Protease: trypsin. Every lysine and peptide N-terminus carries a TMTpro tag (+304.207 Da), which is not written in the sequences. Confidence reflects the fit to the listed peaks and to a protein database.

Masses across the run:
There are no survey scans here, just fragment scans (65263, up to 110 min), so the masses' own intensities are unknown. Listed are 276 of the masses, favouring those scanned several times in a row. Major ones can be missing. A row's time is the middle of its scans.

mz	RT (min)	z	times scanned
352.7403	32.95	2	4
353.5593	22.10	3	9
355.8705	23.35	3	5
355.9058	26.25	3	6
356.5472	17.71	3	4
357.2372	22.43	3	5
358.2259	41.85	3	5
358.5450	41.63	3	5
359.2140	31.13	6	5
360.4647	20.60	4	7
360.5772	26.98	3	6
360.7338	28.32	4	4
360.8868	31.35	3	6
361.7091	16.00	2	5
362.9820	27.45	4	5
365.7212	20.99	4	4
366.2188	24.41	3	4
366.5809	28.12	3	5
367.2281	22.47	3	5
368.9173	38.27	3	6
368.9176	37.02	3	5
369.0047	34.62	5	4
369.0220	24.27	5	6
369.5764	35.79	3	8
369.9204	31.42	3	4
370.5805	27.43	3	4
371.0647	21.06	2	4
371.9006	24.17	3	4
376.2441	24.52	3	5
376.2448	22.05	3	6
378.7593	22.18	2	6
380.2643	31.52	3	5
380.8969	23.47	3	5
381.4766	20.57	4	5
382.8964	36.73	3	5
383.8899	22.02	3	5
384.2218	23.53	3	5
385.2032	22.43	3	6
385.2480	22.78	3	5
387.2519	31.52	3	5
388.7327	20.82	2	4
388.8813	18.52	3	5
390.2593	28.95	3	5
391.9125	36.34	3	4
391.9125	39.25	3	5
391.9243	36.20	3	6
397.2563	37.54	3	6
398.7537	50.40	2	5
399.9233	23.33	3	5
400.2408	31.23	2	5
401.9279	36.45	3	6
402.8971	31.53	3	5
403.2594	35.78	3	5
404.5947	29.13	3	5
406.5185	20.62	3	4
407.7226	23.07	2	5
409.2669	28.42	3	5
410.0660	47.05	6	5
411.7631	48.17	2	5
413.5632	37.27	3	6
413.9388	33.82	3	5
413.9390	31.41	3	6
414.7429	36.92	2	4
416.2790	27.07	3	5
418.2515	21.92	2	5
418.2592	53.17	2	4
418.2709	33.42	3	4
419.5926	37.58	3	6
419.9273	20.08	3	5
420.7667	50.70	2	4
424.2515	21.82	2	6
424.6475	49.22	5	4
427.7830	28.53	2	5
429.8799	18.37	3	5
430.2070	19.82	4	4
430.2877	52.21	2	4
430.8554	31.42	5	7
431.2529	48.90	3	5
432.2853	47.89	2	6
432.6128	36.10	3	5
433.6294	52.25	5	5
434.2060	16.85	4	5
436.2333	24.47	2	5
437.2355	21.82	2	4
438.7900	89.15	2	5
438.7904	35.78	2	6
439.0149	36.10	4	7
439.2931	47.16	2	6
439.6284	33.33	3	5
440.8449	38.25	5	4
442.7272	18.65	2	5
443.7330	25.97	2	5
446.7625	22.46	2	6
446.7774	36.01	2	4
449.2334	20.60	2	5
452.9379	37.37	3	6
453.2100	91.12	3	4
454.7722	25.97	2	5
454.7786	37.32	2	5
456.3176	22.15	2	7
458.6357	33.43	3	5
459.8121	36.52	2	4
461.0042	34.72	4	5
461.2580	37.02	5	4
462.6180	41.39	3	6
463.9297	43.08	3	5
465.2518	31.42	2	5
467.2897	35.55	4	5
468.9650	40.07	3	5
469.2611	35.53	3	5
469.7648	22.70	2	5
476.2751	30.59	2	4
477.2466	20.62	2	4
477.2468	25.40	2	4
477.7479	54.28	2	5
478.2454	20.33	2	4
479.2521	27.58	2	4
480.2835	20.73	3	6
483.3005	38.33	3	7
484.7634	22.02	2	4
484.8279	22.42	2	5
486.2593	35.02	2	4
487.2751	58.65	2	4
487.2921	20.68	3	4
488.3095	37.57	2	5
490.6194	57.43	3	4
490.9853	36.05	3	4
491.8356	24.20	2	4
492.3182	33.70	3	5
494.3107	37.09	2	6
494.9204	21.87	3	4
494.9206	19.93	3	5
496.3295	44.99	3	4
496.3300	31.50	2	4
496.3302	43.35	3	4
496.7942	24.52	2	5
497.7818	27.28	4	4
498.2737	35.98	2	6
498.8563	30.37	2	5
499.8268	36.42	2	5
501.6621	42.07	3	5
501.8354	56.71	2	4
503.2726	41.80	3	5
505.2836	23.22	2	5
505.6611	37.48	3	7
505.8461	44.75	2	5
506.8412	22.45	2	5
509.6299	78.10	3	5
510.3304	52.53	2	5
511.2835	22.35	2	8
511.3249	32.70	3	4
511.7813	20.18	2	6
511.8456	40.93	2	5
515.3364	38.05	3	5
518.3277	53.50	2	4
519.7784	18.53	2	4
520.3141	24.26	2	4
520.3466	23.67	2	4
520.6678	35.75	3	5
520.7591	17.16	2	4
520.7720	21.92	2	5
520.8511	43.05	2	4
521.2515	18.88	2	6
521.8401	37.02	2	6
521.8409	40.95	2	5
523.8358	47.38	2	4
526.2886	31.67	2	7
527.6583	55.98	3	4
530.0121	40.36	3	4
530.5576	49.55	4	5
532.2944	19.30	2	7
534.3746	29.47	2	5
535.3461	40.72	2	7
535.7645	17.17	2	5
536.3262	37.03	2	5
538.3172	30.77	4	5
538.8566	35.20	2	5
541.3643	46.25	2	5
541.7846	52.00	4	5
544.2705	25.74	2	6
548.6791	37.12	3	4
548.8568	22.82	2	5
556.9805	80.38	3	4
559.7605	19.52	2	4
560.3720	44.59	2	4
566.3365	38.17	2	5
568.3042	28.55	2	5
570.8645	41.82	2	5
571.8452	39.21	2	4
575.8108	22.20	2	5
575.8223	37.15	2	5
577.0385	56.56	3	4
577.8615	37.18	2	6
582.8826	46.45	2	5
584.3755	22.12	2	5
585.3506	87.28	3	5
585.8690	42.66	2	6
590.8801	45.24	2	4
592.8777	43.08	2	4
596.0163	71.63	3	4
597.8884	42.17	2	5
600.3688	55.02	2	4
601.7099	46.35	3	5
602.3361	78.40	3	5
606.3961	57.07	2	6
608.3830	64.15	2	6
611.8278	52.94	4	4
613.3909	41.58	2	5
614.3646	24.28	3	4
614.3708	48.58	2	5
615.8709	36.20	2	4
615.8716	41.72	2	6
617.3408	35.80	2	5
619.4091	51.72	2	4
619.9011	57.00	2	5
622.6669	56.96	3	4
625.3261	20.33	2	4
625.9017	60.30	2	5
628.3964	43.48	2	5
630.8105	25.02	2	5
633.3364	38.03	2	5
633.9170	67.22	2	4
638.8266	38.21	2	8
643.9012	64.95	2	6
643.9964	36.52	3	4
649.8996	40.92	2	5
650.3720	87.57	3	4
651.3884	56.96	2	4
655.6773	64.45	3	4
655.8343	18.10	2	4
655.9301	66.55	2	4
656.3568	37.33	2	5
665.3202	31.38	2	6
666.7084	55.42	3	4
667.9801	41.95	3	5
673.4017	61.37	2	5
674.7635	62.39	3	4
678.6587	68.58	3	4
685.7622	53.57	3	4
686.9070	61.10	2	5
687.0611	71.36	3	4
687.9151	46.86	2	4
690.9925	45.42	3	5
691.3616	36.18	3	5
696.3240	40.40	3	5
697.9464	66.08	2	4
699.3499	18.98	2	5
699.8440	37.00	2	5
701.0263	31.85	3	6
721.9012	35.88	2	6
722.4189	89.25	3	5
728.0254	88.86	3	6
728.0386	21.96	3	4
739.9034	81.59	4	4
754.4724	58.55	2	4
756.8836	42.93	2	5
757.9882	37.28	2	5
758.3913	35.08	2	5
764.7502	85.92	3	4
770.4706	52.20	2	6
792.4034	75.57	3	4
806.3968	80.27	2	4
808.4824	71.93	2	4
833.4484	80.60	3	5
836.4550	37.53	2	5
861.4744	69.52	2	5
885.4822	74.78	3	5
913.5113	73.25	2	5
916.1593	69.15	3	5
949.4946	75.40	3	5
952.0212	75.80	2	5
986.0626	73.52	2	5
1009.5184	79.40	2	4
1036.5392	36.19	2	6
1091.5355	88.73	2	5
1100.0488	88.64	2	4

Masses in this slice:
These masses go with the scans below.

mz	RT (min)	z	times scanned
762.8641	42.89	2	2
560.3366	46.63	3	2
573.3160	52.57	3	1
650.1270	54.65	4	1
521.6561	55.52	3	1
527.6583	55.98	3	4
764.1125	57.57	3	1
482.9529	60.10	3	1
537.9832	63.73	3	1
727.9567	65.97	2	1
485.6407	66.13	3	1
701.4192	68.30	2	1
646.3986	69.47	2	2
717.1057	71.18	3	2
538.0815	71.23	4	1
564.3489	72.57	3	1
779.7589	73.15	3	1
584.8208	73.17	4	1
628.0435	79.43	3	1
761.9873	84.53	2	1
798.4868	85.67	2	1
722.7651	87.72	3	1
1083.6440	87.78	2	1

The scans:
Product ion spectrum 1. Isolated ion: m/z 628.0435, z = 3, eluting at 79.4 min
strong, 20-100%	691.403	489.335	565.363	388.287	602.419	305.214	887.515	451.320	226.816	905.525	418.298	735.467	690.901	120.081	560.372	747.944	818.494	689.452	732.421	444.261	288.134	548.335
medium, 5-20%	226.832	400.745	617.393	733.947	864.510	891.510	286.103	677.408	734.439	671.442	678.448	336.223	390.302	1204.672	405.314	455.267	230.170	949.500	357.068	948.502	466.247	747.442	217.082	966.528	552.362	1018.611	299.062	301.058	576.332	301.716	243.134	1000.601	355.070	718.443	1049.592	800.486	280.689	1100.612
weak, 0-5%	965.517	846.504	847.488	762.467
Marked peaks: 451.320 -> y1 +K | 565.363 -> y2 +N | 678.448 -> y3 +L | 735.467 -> y4 +G | 864.510 -> y5 +E | 418.298 -> b1 +L | 489.335 -> b2 +A | 602.419 -> b3 +L | 689.452 -> b4 +S | 818.494 -> b5 +E | 905.525 -> b6 +S | 1018.611 -> b7 +L | 1204.672 -> b9 +EG | 548.335 -> y2-NH3 | 718.443 -> y4-NH3 | 846.504 -> y5-H2O | 847.488 -> y5-NH3 | 671.442 -> b4-H2O | 800.486 -> b5-H2O | 887.515 -> b6-H2O | 1000.601 -> b7-H2O | 390.302 -> a1 | 217.082 -> int. SE | 243.134 -> int. LE | 305.214 -> tag ion
Best hit: LALSESLEGLNK (0.99)

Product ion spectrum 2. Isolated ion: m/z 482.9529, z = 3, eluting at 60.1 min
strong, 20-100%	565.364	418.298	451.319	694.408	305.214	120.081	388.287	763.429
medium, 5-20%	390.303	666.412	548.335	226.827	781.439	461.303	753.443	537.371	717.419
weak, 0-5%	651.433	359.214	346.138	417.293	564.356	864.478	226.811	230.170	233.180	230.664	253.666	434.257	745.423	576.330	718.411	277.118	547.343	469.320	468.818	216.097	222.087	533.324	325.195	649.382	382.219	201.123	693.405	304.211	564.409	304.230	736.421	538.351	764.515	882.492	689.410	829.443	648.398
Marked peaks: 451.319 -> y1 +K | 666.412 -> y3 +TN | 753.443 -> y4 +S | 418.298 -> b1 +I | 565.364 -> b2 +F | 694.408 -> b3 +E | 781.439 -> b4 +S | 882.492 -> b5 +T | 548.335 -> y2-NH3 | 648.398 -> y3-H2O | 649.382 -> y3-NH3 | 325.195 -> y3-NH3^2 | 736.421 -> y4-NH3 | 763.429 -> b4-H2O | 864.478 -> b5-H2O | 390.303 -> a1 | 537.371 -> a2 | 216.097 -> int. TN | 277.118 -> int. FE | 120.081 -> imm. F | 305.214 -> tag ion
Best hit: IFESTNK (0.99)

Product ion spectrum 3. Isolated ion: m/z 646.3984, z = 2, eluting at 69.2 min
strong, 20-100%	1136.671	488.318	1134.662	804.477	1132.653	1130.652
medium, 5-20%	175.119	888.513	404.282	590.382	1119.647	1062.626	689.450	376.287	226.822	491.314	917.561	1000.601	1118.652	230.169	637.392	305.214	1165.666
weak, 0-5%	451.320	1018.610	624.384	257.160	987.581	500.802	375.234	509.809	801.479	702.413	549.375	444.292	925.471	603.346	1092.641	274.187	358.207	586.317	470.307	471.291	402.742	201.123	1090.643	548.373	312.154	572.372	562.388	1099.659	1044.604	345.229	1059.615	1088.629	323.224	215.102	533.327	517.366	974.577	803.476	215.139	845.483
Marked peaks: 175.119 -> y1 +R | 274.187 -> y2 +V | 375.234 -> y3 +T | 488.318 -> y4 +L | 603.346 -> y5 +D | 702.413 -> y6 +V | 801.479 -> y7 +V | 888.513 -> y8 +S | 404.282 -> b1 +V | 491.314 -> b2 +S | 590.382 -> b3 +V | 689.450 -> b4 +V | 804.477 -> b5 +D | 917.561 -> b6 +L | 1018.610 -> b7 +T | 257.160 -> y2-NH3 | 358.207 -> y3-NH3 | 470.307 -> y4-H2O | 471.291 -> y4-NH3 | 586.317 -> y5-NH3 | 572.372 -> b3-H2O | 1000.601 -> b7-H2O | 1099.659 -> b8-H2O | 376.287 -> a1 | 562.388 -> a3 | 637.392 -> parent-H2O^2 | 201.123 -> int. TV | 215.102 -> int. VD | 215.139 -> int. LT | 305.214 -> tag ion
Best hit: VSVVDLTVR (0.99)

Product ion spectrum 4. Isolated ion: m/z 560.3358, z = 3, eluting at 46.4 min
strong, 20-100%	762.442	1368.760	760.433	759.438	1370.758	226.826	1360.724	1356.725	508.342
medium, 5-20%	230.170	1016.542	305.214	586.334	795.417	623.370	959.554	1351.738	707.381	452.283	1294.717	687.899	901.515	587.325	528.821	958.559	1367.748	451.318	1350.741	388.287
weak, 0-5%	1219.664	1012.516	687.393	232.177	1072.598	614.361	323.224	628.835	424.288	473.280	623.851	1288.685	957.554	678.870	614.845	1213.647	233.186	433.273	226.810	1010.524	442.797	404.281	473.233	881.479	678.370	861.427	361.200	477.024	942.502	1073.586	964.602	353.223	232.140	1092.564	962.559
Marked peaks: 451.318 -> y1 +K | 508.342 -> y2 +G | 623.370 -> y3 +D | 795.417 -> y5 +GD | 614.361 -> y6^2 +K | 452.283 -> b1 +F | 442.797 -> b2^2 +K | 528.821 -> b4^2 +GD | 586.334 -> b5^2 +D | 614.845 -> b6^2 +G | 424.288 -> a1 | 305.214 -> tag ion
Best hit: FKGDDGK (0.90)

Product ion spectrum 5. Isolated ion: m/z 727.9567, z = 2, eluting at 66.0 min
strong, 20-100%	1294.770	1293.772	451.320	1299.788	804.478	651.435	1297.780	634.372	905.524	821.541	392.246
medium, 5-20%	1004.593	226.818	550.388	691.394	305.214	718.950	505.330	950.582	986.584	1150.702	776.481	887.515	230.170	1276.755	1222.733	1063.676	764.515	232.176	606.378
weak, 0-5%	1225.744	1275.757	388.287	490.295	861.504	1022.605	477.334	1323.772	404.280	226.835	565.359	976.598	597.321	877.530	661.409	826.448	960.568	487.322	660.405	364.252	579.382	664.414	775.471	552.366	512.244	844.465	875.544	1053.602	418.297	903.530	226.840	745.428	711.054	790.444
Marked peaks: 451.320 -> y1 +K | 550.388 -> y2 +V | 651.435 -> y3 +T | 764.515 -> y4 +L | 821.541 -> y5 +G | 950.582 -> y6 +E | 1063.676 -> y7 +L | 392.246 -> b1 +S | 505.330 -> b2 +L | 634.372 -> b3 +E | 691.394 -> b4 +G | 804.478 -> b5 +L | 905.524 -> b6 +T | 1004.593 -> b7 +V | 487.322 -> b2-H2O | 887.515 -> b6-H2O | 986.584 -> b7-H2O | 364.252 -> a1 | 477.334 -> a2 | 606.378 -> a3 | 776.481 -> a5 | 877.530 -> a6 | 976.598 -> a7 | 718.950 -> parent-H2O^2 | 305.214 -> tag ion
Best hit: SLEGLTVK (0.99)

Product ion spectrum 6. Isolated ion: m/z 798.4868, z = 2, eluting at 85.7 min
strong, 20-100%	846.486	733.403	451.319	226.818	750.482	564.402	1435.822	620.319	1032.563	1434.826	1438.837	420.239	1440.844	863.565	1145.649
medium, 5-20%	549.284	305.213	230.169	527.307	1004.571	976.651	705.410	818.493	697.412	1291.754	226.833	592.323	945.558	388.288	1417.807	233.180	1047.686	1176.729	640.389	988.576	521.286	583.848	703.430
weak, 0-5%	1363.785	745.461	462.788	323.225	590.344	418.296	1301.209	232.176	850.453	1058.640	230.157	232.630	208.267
Marked peaks: 451.319 -> y1 +K | 564.402 -> y2 +L | 750.482 -> y3 +W | 863.565 -> y4 +L | 976.651 -> y5 +L | 1047.686 -> y6 +A | 1176.729 -> y7 +E | 420.239 -> b1 +D | 549.284 -> b2 +E | 620.319 -> b3 +A | 733.403 -> b4 +L | 846.486 -> b5 +L | 1032.563 -> b6 +W | 1145.649 -> b7 +L | 521.286 -> a2 | 592.323 -> a3 | 705.410 -> a4 | 818.493 -> a5 | 1004.571 -> a6 | 305.213 -> tag ion
Best hit: DEALLWLK (0.99)

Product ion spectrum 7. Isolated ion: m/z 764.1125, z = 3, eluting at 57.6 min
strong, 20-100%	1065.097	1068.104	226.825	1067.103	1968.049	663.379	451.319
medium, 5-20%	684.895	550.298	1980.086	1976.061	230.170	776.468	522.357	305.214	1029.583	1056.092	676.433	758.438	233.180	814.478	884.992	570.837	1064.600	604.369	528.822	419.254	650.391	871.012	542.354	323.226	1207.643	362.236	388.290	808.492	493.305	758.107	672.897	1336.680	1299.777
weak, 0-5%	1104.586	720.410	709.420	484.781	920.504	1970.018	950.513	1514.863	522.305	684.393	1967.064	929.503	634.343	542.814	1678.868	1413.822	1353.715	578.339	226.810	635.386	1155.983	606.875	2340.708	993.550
Marked peaks: 451.319 -> y1 +K | 522.357 -> y2 +A | 542.354 -> y4^2 +EK | 606.875 -> y5^2 +E | 1299.777 -> y6 +S | 650.391 -> y6^2 | 1413.822 -> y7 +N | 1514.863 -> y8 +T | 814.478 -> y9^2 +L | 871.012 -> y10^2 +I | 362.236 -> b1 +G | 419.254 -> b2 +G | 550.298 -> b3 +M | 663.379 -> b4 +I | 776.468 -> b5 +L | 1207.643 -> b9 | 1336.680 -> b10 +E | 884.992 -> b11^2 +K | 920.504 -> b12^2 +A | 522.305 -> a3 | 635.386 -> a4 | 758.107 -> parent-H2O^3 | 758.438 -> parent-NH3^3 | 305.214 -> tag ion
Best hit: GGMILTNSEEKAK (0.99)

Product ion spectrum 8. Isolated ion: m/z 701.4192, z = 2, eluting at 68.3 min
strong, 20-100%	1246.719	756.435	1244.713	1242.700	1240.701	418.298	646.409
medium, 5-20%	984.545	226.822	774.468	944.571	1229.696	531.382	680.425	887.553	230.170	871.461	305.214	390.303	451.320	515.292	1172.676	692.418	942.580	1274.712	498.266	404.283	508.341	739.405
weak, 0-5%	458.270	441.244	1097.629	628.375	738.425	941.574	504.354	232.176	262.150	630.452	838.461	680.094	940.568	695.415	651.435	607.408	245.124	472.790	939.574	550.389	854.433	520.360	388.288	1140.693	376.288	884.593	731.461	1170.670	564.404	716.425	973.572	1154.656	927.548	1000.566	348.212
Marked peaks: 262.150 -> y2 +SR | 458.270 -> y4 +PV | 515.292 -> y5 +G | 628.375 -> y6 +L | 756.435 -> y7 +Q | 871.461 -> y8 +D | 984.545 -> y9 +I | 418.298 -> b1 +L | 531.382 -> b2 +I | 646.409 -> b3 +D | 774.468 -> b4 +Q | 887.553 -> b5 +L | 944.571 -> b6 +G | 1140.693 -> b8 +PV | 245.124 -> y2-NH3 | 441.244 -> y4-NH3 | 498.266 -> y5-NH3 | 738.425 -> y7-H2O | 739.405 -> y7-NH3 | 854.433 -> y8-NH3 | 927.548 -> b6-NH3 | 390.303 -> a1 | 692.418 -> parent-H2O^2 | 305.214 -> tag ion
Best hit: LIDQLGPVSR (0.99)

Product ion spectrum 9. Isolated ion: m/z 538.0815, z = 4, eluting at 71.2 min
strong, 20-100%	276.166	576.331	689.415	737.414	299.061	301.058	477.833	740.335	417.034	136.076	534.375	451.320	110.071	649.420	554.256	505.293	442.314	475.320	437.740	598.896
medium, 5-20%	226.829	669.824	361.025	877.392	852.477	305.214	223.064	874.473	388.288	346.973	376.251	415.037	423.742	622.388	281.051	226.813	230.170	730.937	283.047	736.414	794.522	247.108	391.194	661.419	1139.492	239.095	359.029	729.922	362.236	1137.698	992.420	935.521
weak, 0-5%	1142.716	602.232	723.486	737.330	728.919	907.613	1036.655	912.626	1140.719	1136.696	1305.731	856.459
Marked peaks: 451.320 -> y1 +K | 442.314 -> y2^2 +K | 477.833 -> y3^2 +A | 534.375 -> y4^2 +I | 598.896 -> y5^2 +E | 649.420 -> y6^2 +T | 376.251 -> b1 +A | 505.293 -> b2 +E | 576.331 -> b3 +A | 689.415 -> b4 +L | 852.477 -> b5 +Y | 935.521 -> b6-H2O | 661.419 -> a4 | 136.076 -> imm. Y | 305.214 -> tag ion
Best hit: AEALYTEIAKK (0.99)
Likely co-fragmented peptide: GLFDHWYDTR (3+), giving 276.166 -> y2 | 391.194 -> y3 | 475.320 -> b2 | 554.256 -> y4 | 622.388 -> b3 | 737.414 -> b4 | 740.335 -> y5 | 874.473 -> b5 | 877.392 -> y6 | 992.420 -> y7 | 1139.492 -> y8

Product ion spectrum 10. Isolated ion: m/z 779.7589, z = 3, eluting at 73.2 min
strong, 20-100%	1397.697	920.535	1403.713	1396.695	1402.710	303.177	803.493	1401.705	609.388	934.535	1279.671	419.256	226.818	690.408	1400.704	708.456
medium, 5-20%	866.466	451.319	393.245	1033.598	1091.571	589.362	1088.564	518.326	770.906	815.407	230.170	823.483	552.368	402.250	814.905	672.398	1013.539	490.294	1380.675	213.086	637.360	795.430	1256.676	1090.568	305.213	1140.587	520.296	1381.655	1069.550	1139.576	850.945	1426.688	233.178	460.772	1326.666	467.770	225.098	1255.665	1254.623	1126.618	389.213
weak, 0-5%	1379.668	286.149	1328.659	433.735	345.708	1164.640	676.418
Marked peaks: 451.319 -> y1 +K | 552.368 -> y2 +T | 609.388 -> y3 +G | 708.456 -> y4 +V | 823.483 -> y5 +D | 920.535 -> y6 +P | 460.772 -> y6^2 | 419.256 -> b1 +N | 518.326 -> b2 +V | 589.362 -> b3 +A | 690.408 -> b4 +T | 803.493 -> b5 +L | 934.535 -> b6 +M | 1033.598 -> b7 +V | 1164.640 -> b8 +M | 1279.671 -> b9 +D | 814.905 -> b12^2 +HPD | 520.296 -> y7-H2O^2 | 672.398 -> b4-H2O | 213.086 -> int. PD | 305.213 -> tag ion | 815.407 -> b12^2 13C
Best hit: NVATLMVMDHPDVGTK selected as M+1 (0.99)

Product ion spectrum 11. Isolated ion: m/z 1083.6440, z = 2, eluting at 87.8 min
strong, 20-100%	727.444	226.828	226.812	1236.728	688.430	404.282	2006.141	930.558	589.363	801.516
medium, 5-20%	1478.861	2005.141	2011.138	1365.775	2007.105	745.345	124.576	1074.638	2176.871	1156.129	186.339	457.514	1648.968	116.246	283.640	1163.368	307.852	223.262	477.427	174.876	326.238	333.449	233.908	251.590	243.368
Marked peaks: 727.444 -> y7 | 1236.728 -> y12 | 1365.775 -> y13 +E | 1478.861 -> y14 +I | 1648.968 -> y16 +AV | 404.282 -> b1 +V | 589.363 -> b3 +NA | 688.430 -> b4 +V | 801.516 -> b5 +I | 930.558 -> b6 +E | 1074.638 -> parent-H2O^2
Best hit: VNAVIEPLAIDGPALTIR (0.90)

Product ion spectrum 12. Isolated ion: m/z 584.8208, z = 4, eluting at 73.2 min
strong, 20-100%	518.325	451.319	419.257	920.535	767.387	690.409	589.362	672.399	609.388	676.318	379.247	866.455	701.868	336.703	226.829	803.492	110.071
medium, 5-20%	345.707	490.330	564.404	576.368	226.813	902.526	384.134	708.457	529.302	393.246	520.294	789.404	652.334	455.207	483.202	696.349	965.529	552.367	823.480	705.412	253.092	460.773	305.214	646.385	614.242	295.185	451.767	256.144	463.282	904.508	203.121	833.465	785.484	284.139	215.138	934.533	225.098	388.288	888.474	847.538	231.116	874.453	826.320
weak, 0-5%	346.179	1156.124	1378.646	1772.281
Marked peaks: 451.319 -> y1 +K | 552.367 -> y2 +T | 609.388 -> y3 +G | 708.457 -> y4 +V | 823.480 -> y5 +D | 920.535 -> y6 +P | 460.773 -> y6^2 | 529.302 -> y7^2 +H | 652.334 -> y9^2 +MD | 701.868 -> y10^2 +V | 767.387 -> y11^2 +M | 874.453 -> y13^2 +TL | 419.257 -> b1 +N | 518.325 -> b2 +V | 589.362 -> b3 +A | 690.409 -> b4 +T | 803.492 -> b5 +L | 934.533 -> b6 +M | 902.526 -> y6-H2O | 451.767 -> y6-H2O^2 | 520.294 -> y7-H2O^2 | 672.399 -> b4-H2O | 785.484 -> b5-H2O | 490.330 -> a2 | 203.121 -> int. MV-CO | 215.138 -> int. TL | 225.098 -> int. DH-CO | 231.116 -> int. MV | 253.092 -> int. DH | 346.179 -> int. TLM | 384.134 -> int. MDH | 483.202 -> int. VMDH | 110.071 -> imm. H | 305.214 -> tag ion
Best hit: NVATLMVMDHPDVGTK (0.99)

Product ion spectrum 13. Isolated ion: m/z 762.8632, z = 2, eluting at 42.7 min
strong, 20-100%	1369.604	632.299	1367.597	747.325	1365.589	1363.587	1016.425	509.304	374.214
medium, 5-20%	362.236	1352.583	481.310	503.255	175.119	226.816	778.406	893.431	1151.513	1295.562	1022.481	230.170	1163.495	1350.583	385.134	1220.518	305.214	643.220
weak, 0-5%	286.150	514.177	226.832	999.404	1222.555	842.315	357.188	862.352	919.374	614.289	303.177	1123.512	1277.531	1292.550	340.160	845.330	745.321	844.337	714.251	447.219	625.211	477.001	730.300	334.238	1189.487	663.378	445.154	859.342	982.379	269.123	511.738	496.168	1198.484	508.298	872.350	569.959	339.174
Marked peaks: 175.119 -> y1 +R | 303.177 -> y2 +Q | 374.214 -> y3 +A | 503.255 -> y4 +E | 632.299 -> y5 +E | 747.325 -> y6 +D | 862.352 -> y7 +D | 919.374 -> y8 +G | 1016.425 -> y9 +P | 1163.495 -> y10 +F | 362.236 -> b1 +G | 509.304 -> b2 +F | 663.378 -> b4 +PG | 778.406 -> b5 +D | 893.431 -> b6 +D | 1022.481 -> b7 +E | 1151.513 -> b8 +E | 1222.555 -> b9 +A | 286.150 -> y2-NH3 | 357.188 -> y3-NH3 | 614.289 -> y5-H2O | 730.300 -> y6-NH3 | 844.337 -> y7-H2O | 845.330 -> y7-NH3 | 999.404 -> y9-NH3 | 334.238 -> a1 | 481.310 -> a2 | 385.134 -> int. PGDD | 445.154 -> int. DEEA | 514.177 -> int. PGDDE | 643.220 -> int. PGDDEE | 305.214 -> tag ion
Best hit: GFPGDDEEAQR (0.99)

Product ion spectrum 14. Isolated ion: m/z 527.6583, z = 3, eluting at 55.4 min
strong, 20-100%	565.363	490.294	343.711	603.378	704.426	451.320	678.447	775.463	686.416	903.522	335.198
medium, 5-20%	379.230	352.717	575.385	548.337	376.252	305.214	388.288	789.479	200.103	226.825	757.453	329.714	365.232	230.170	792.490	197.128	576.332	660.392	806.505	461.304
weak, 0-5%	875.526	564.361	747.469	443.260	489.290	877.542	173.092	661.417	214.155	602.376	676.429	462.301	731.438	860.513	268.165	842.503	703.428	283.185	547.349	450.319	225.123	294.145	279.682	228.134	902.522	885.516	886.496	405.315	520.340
Marked peaks: 451.320 -> y1 +K | 565.363 -> y2 +N | 283.185 -> y2^2 | 678.447 -> y3 +I | 806.505 -> y4 +Q | 877.542 -> y5 +A | 376.252 -> b1 +A | 490.294 -> b2 +N | 603.378 -> b3 +L | 704.426 -> b4 +T | 775.463 -> b5 +A | 903.522 -> b6 +Q | 547.349 -> y2-H2O | 548.337 -> y2-NH3 | 661.417 -> y3-NH3 | 789.479 -> y4-NH3 | 860.513 -> y5-NH3 | 686.416 -> b4-H2O | 757.453 -> b5-H2O | 885.516 -> b6-H2O | 886.496 -> b6-NH3 | 462.301 -> a2 | 575.385 -> a3 | 676.429 -> a4 | 747.469 -> a5 | 875.526 -> a6 | 173.092 -> int. TA | 200.103 -> int. AQ | 228.134 -> int. NL | 305.214 -> tag ion
Best hit: ANLTAQINK (0.99)

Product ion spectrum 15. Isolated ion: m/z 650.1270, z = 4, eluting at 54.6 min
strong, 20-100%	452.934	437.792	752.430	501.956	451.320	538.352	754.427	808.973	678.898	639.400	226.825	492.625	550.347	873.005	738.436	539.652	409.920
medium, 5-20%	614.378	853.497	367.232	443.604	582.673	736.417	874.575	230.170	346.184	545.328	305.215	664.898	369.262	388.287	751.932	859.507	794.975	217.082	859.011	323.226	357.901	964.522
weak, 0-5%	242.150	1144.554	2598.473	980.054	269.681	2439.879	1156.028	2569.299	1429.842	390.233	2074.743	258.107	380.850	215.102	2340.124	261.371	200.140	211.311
Marked peaks: 451.320 -> y1 +K | 538.352 -> y2 +S | 269.681 -> y2^2 | 639.400 -> y3 +T | 754.427 -> y4 +D | 853.497 -> y5 +V | 369.262 -> b1^2 +K | 874.575 -> b2 +H | 437.792 -> b2^2 | 550.347 -> b4^2 +PQ | 367.232 -> b4^3 | 614.378 -> b5^2 +Q | 409.920 -> b5^3 | 678.898 -> b6^2 +E | 452.934 -> b6^3 | 752.430 -> b7^2 +F | 501.956 -> b7^3 | 808.973 -> b8^2 +L | 539.652 -> b8^3 | 873.005 -> b9^2 +Q | 980.054 -> b11^2 +VD | 736.417 -> y4-H2O | 964.522 -> y6-NH3 | 215.102 -> int. VD | 217.082 -> int. DT | 242.150 -> int. LQ | 258.107 -> int. QE | 305.215 -> tag ion
Best hit: KHPQQEFLQVDTSK (0.99)

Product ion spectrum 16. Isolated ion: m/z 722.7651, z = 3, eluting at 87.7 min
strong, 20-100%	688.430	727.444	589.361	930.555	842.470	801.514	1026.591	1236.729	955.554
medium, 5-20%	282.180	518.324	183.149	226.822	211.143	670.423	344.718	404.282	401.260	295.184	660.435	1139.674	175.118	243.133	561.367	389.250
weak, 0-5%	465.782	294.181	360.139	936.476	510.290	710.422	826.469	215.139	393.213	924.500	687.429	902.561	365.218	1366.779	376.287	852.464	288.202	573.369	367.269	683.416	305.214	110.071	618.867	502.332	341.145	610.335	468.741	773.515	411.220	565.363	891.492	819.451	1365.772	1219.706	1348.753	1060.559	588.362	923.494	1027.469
Same neutral mass as scan 11, in a different charge state and at about the same time. Shared peaks include scan 11's b1, b3, b4, b5, b6, y7, y12 and y13.
Marked peaks: 175.118 -> y1 +R | 288.202 -> y2 +I | 389.250 -> y3 +T | 502.332 -> y4 +L | 573.369 -> y5 +A | 670.423 -> y6 +P | 727.444 -> y7 +G | 842.470 -> y8 +D | 955.554 -> y9 +I | 1026.591 -> y10 +A | 1139.674 -> y11 +L | 1236.729 -> y12 +P | 618.867 -> y12^2 | 1365.772 -> y13 +E | 404.282 -> b1 +V | 518.324 -> b2 +N | 589.361 -> b3 +A | 688.430 -> b4 +V | 801.514 -> b5 +I | 930.555 -> b6 +E | 710.422 -> y7-NH3 | 1219.706 -> y12-NH3 | 1348.753 -> y13-NH3 | 376.287 -> a1 | 561.367 -> a3 | 660.435 -> a4 | 773.515 -> a5 | 902.561 -> a6 | 183.149 -> int. PL-CO | 211.143 -> int. PL | 215.139 -> int. LT | 243.133 -> int. IE | 282.180 -> int. PLA | 341.145 -> int. DGPA | 411.220 -> int. EPLA | 510.290 -> int. PLAID | 305.214 -> tag ion | 1366.779 -> y13 13C
Best hit: VNAVIEPLAIDGPALTIR (0.99)

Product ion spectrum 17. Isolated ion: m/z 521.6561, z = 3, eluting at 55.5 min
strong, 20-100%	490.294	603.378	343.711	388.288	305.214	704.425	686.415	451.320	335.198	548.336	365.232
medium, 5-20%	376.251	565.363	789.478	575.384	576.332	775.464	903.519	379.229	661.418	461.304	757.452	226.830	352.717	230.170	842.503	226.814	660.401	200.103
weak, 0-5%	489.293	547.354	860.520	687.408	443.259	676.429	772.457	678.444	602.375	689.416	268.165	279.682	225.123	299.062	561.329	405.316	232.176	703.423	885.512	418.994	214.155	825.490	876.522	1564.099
Marked peaks: nothing assigned
Best hit: unknown

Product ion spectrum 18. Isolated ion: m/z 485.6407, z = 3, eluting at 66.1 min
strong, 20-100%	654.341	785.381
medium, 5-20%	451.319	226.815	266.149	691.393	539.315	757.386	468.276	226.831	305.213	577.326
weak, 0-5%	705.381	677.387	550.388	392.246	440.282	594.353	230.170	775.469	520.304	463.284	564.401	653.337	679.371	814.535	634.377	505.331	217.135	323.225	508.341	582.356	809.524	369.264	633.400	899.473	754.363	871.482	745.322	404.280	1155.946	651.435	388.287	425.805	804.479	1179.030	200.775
The same neutral mass as scan 5, at another charge and at about the same time. The peaks in common include that scan's b1, b2, b3, b4, b5, y1, y2 and y3.
Marked peaks: 451.319 -> y1 +K | 550.388 -> y2 +V | 651.435 -> y3 +T | 392.246 -> b1 +S | 505.331 -> b2 +L | 634.377 -> b3 +E | 691.393 -> b4 +G | 804.479 -> b5 +L | 305.213 -> tag ion
Best hit: SLEGLTVK (0.90)

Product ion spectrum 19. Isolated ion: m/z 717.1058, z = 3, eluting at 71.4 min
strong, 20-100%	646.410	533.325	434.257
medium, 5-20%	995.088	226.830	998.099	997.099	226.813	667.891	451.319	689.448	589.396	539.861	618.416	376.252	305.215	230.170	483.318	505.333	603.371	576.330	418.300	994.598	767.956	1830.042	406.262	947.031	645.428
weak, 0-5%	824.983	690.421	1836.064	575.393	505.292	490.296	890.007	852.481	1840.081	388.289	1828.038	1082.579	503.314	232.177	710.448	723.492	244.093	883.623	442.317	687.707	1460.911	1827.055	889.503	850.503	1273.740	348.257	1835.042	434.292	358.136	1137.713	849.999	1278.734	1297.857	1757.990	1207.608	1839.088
Same neutral mass as scan 9, in a different charge state and at about the same time. Shared peaks include scan 9's b1, b2, b3, b5, y1 and y2^2.
Marked peaks: 451.319 -> y1 +K | 883.623 -> y2 +K | 442.317 -> y2^2 | 1297.857 -> y6 | 1460.911 -> y7 +Y | 376.252 -> b1 +A | 505.292 -> b2 +E | 576.330 -> b3 +A | 852.481 -> b5 +LY | 1082.579 -> b7 +TE | 849.999 -> b10^2 +IAK | 434.292 -> y1-NH3 | 348.257 -> a1 | 305.215 -> tag ion | 850.503 -> b10^2 13C
Best hit: AEALYTEIAKK (0.90)

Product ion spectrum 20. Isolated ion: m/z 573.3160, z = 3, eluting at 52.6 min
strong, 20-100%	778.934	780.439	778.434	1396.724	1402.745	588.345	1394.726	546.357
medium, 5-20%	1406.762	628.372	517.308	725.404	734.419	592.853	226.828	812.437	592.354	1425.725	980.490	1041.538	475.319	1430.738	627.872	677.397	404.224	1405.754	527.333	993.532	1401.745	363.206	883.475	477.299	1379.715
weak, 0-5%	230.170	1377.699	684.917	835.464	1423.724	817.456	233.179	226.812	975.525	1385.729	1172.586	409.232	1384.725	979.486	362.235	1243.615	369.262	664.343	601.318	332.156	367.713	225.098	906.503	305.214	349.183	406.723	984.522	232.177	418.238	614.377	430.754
Marked peaks: 404.224 -> y4 | 517.308 -> y5 +L | 588.345 -> y6 +A | 725.404 -> y7 +H | 363.206 -> y7^2 | 812.437 -> y8 +S | 406.723 -> y8^2 | 883.475 -> y9 +A | 984.522 -> y10 +T | 1041.538 -> y11 +G | 1172.586 -> y12 +M | 1243.615 -> y13 +A | 362.235 -> b1 +G | 475.319 -> b2 +L | 546.357 -> b3 +A | 677.397 -> b4 +M | 734.419 -> b5 +G | 835.464 -> b6 +T | 906.503 -> b7 +A | 993.532 -> b8 +S | 601.318 -> b10^2 +HA | 817.456 -> b6-H2O | 975.525 -> b8-H2O | 305.214 -> tag ion
Best hit: GLAMGTASHALGTAR (0.99)

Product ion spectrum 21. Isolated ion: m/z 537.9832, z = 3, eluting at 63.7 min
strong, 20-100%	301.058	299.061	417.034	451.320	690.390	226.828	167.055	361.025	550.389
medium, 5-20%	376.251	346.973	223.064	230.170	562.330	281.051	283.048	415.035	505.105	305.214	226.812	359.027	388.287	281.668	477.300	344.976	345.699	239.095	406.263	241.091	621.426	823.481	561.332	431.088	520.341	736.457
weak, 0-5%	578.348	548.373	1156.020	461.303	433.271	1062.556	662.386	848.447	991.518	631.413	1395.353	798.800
Marked peaks: 451.320 -> y1 +K | 550.389 -> y2 +V | 621.426 -> y3 +A | 736.457 -> y4 +D | 823.481 -> y5 +S | 376.251 -> b1 +A | 562.330 -> b2 +W | 690.390 -> b3 +Q | 991.518 -> b6 +VSD | 1062.556 -> b7 +A | 305.214 -> tag ion
Best hit: AWQVSDAVK (0.99)

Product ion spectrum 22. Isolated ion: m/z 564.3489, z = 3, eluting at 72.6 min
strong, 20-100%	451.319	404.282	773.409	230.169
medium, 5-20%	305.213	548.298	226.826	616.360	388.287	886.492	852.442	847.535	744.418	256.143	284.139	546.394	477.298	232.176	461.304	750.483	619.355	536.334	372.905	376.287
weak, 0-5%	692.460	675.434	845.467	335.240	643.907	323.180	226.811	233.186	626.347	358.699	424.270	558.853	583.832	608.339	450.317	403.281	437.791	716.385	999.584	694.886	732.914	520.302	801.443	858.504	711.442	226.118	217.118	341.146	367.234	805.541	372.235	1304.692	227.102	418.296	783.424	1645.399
Marked peaks: 451.319 -> y1 +K | 692.460 -> y3 +QI | 805.541 -> y4 +L | 548.298 -> b3 +DGA | 716.385 -> b5 +PA | 773.409 -> b6 +G | 886.492 -> b7 +I | 999.584 -> b8 +L | 546.394 -> y2-H2O | 675.434 -> y3-NH3 | 520.302 -> a3 | 226.118 -> int. GAP | 305.213 -> tag ion
Best hit: DGAPAGILQIK (0.99)

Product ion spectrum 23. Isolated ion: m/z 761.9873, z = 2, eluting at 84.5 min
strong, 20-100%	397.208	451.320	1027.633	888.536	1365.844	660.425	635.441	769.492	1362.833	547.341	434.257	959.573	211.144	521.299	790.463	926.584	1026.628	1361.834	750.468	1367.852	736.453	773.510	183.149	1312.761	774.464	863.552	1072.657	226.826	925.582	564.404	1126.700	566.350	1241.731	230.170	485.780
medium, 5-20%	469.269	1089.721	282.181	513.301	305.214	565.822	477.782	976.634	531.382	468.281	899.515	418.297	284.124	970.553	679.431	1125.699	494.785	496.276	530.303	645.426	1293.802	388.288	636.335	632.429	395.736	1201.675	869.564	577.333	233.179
Marked peaks: 451.320 -> y1 +K | 564.404 -> y2 +I | 635.441 -> y3 +A | 750.468 -> y4 +D | 863.552 -> y5 +L | 976.634 -> y6 +L | 1089.721 -> y7 +L | 434.257 -> b1 +E | 547.341 -> b2 +L | 660.425 -> b3 +L | 773.510 -> b4 +L | 888.536 -> b5 +D | 959.573 -> b6 +A | 1072.657 -> b7 +I | 632.429 -> a3 | 305.214 -> tag ion
Best hit: ELLLDAIK (0.99)

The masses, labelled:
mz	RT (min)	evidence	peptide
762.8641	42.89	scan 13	GFPGDDEEAQR
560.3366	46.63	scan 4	FKGDDGK
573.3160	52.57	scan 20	GLAMGTASHALGTAR
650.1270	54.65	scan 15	KHPQQEFLQVDTSK
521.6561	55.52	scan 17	unknown
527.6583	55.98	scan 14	ANLTAQINK
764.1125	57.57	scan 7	GGMILTNSEEKAK
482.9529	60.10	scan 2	IFESTNK
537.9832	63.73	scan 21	AWQVSDAVK
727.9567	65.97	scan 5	SLEGLTVK
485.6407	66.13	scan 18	SLEGLTVK
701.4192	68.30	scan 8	LIDQLGPVSR
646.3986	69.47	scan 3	VSVVDLTVR
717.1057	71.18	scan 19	AEALYTEIAKK
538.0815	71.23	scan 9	AEALYTEIAKK
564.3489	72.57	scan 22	DGAPAGILQIK
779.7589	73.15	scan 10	NVATLMVMDHPDVGTK selected as M+1
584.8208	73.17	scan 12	NVATLMVMDHPDVGTK
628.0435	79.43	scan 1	LALSESLEGLNK
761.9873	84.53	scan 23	ELLLDAIK
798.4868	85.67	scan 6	DEALLWLK
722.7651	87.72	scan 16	VNAVIEPLAIDGPALTIR
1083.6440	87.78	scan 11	VNAVIEPLAIDGPALTIR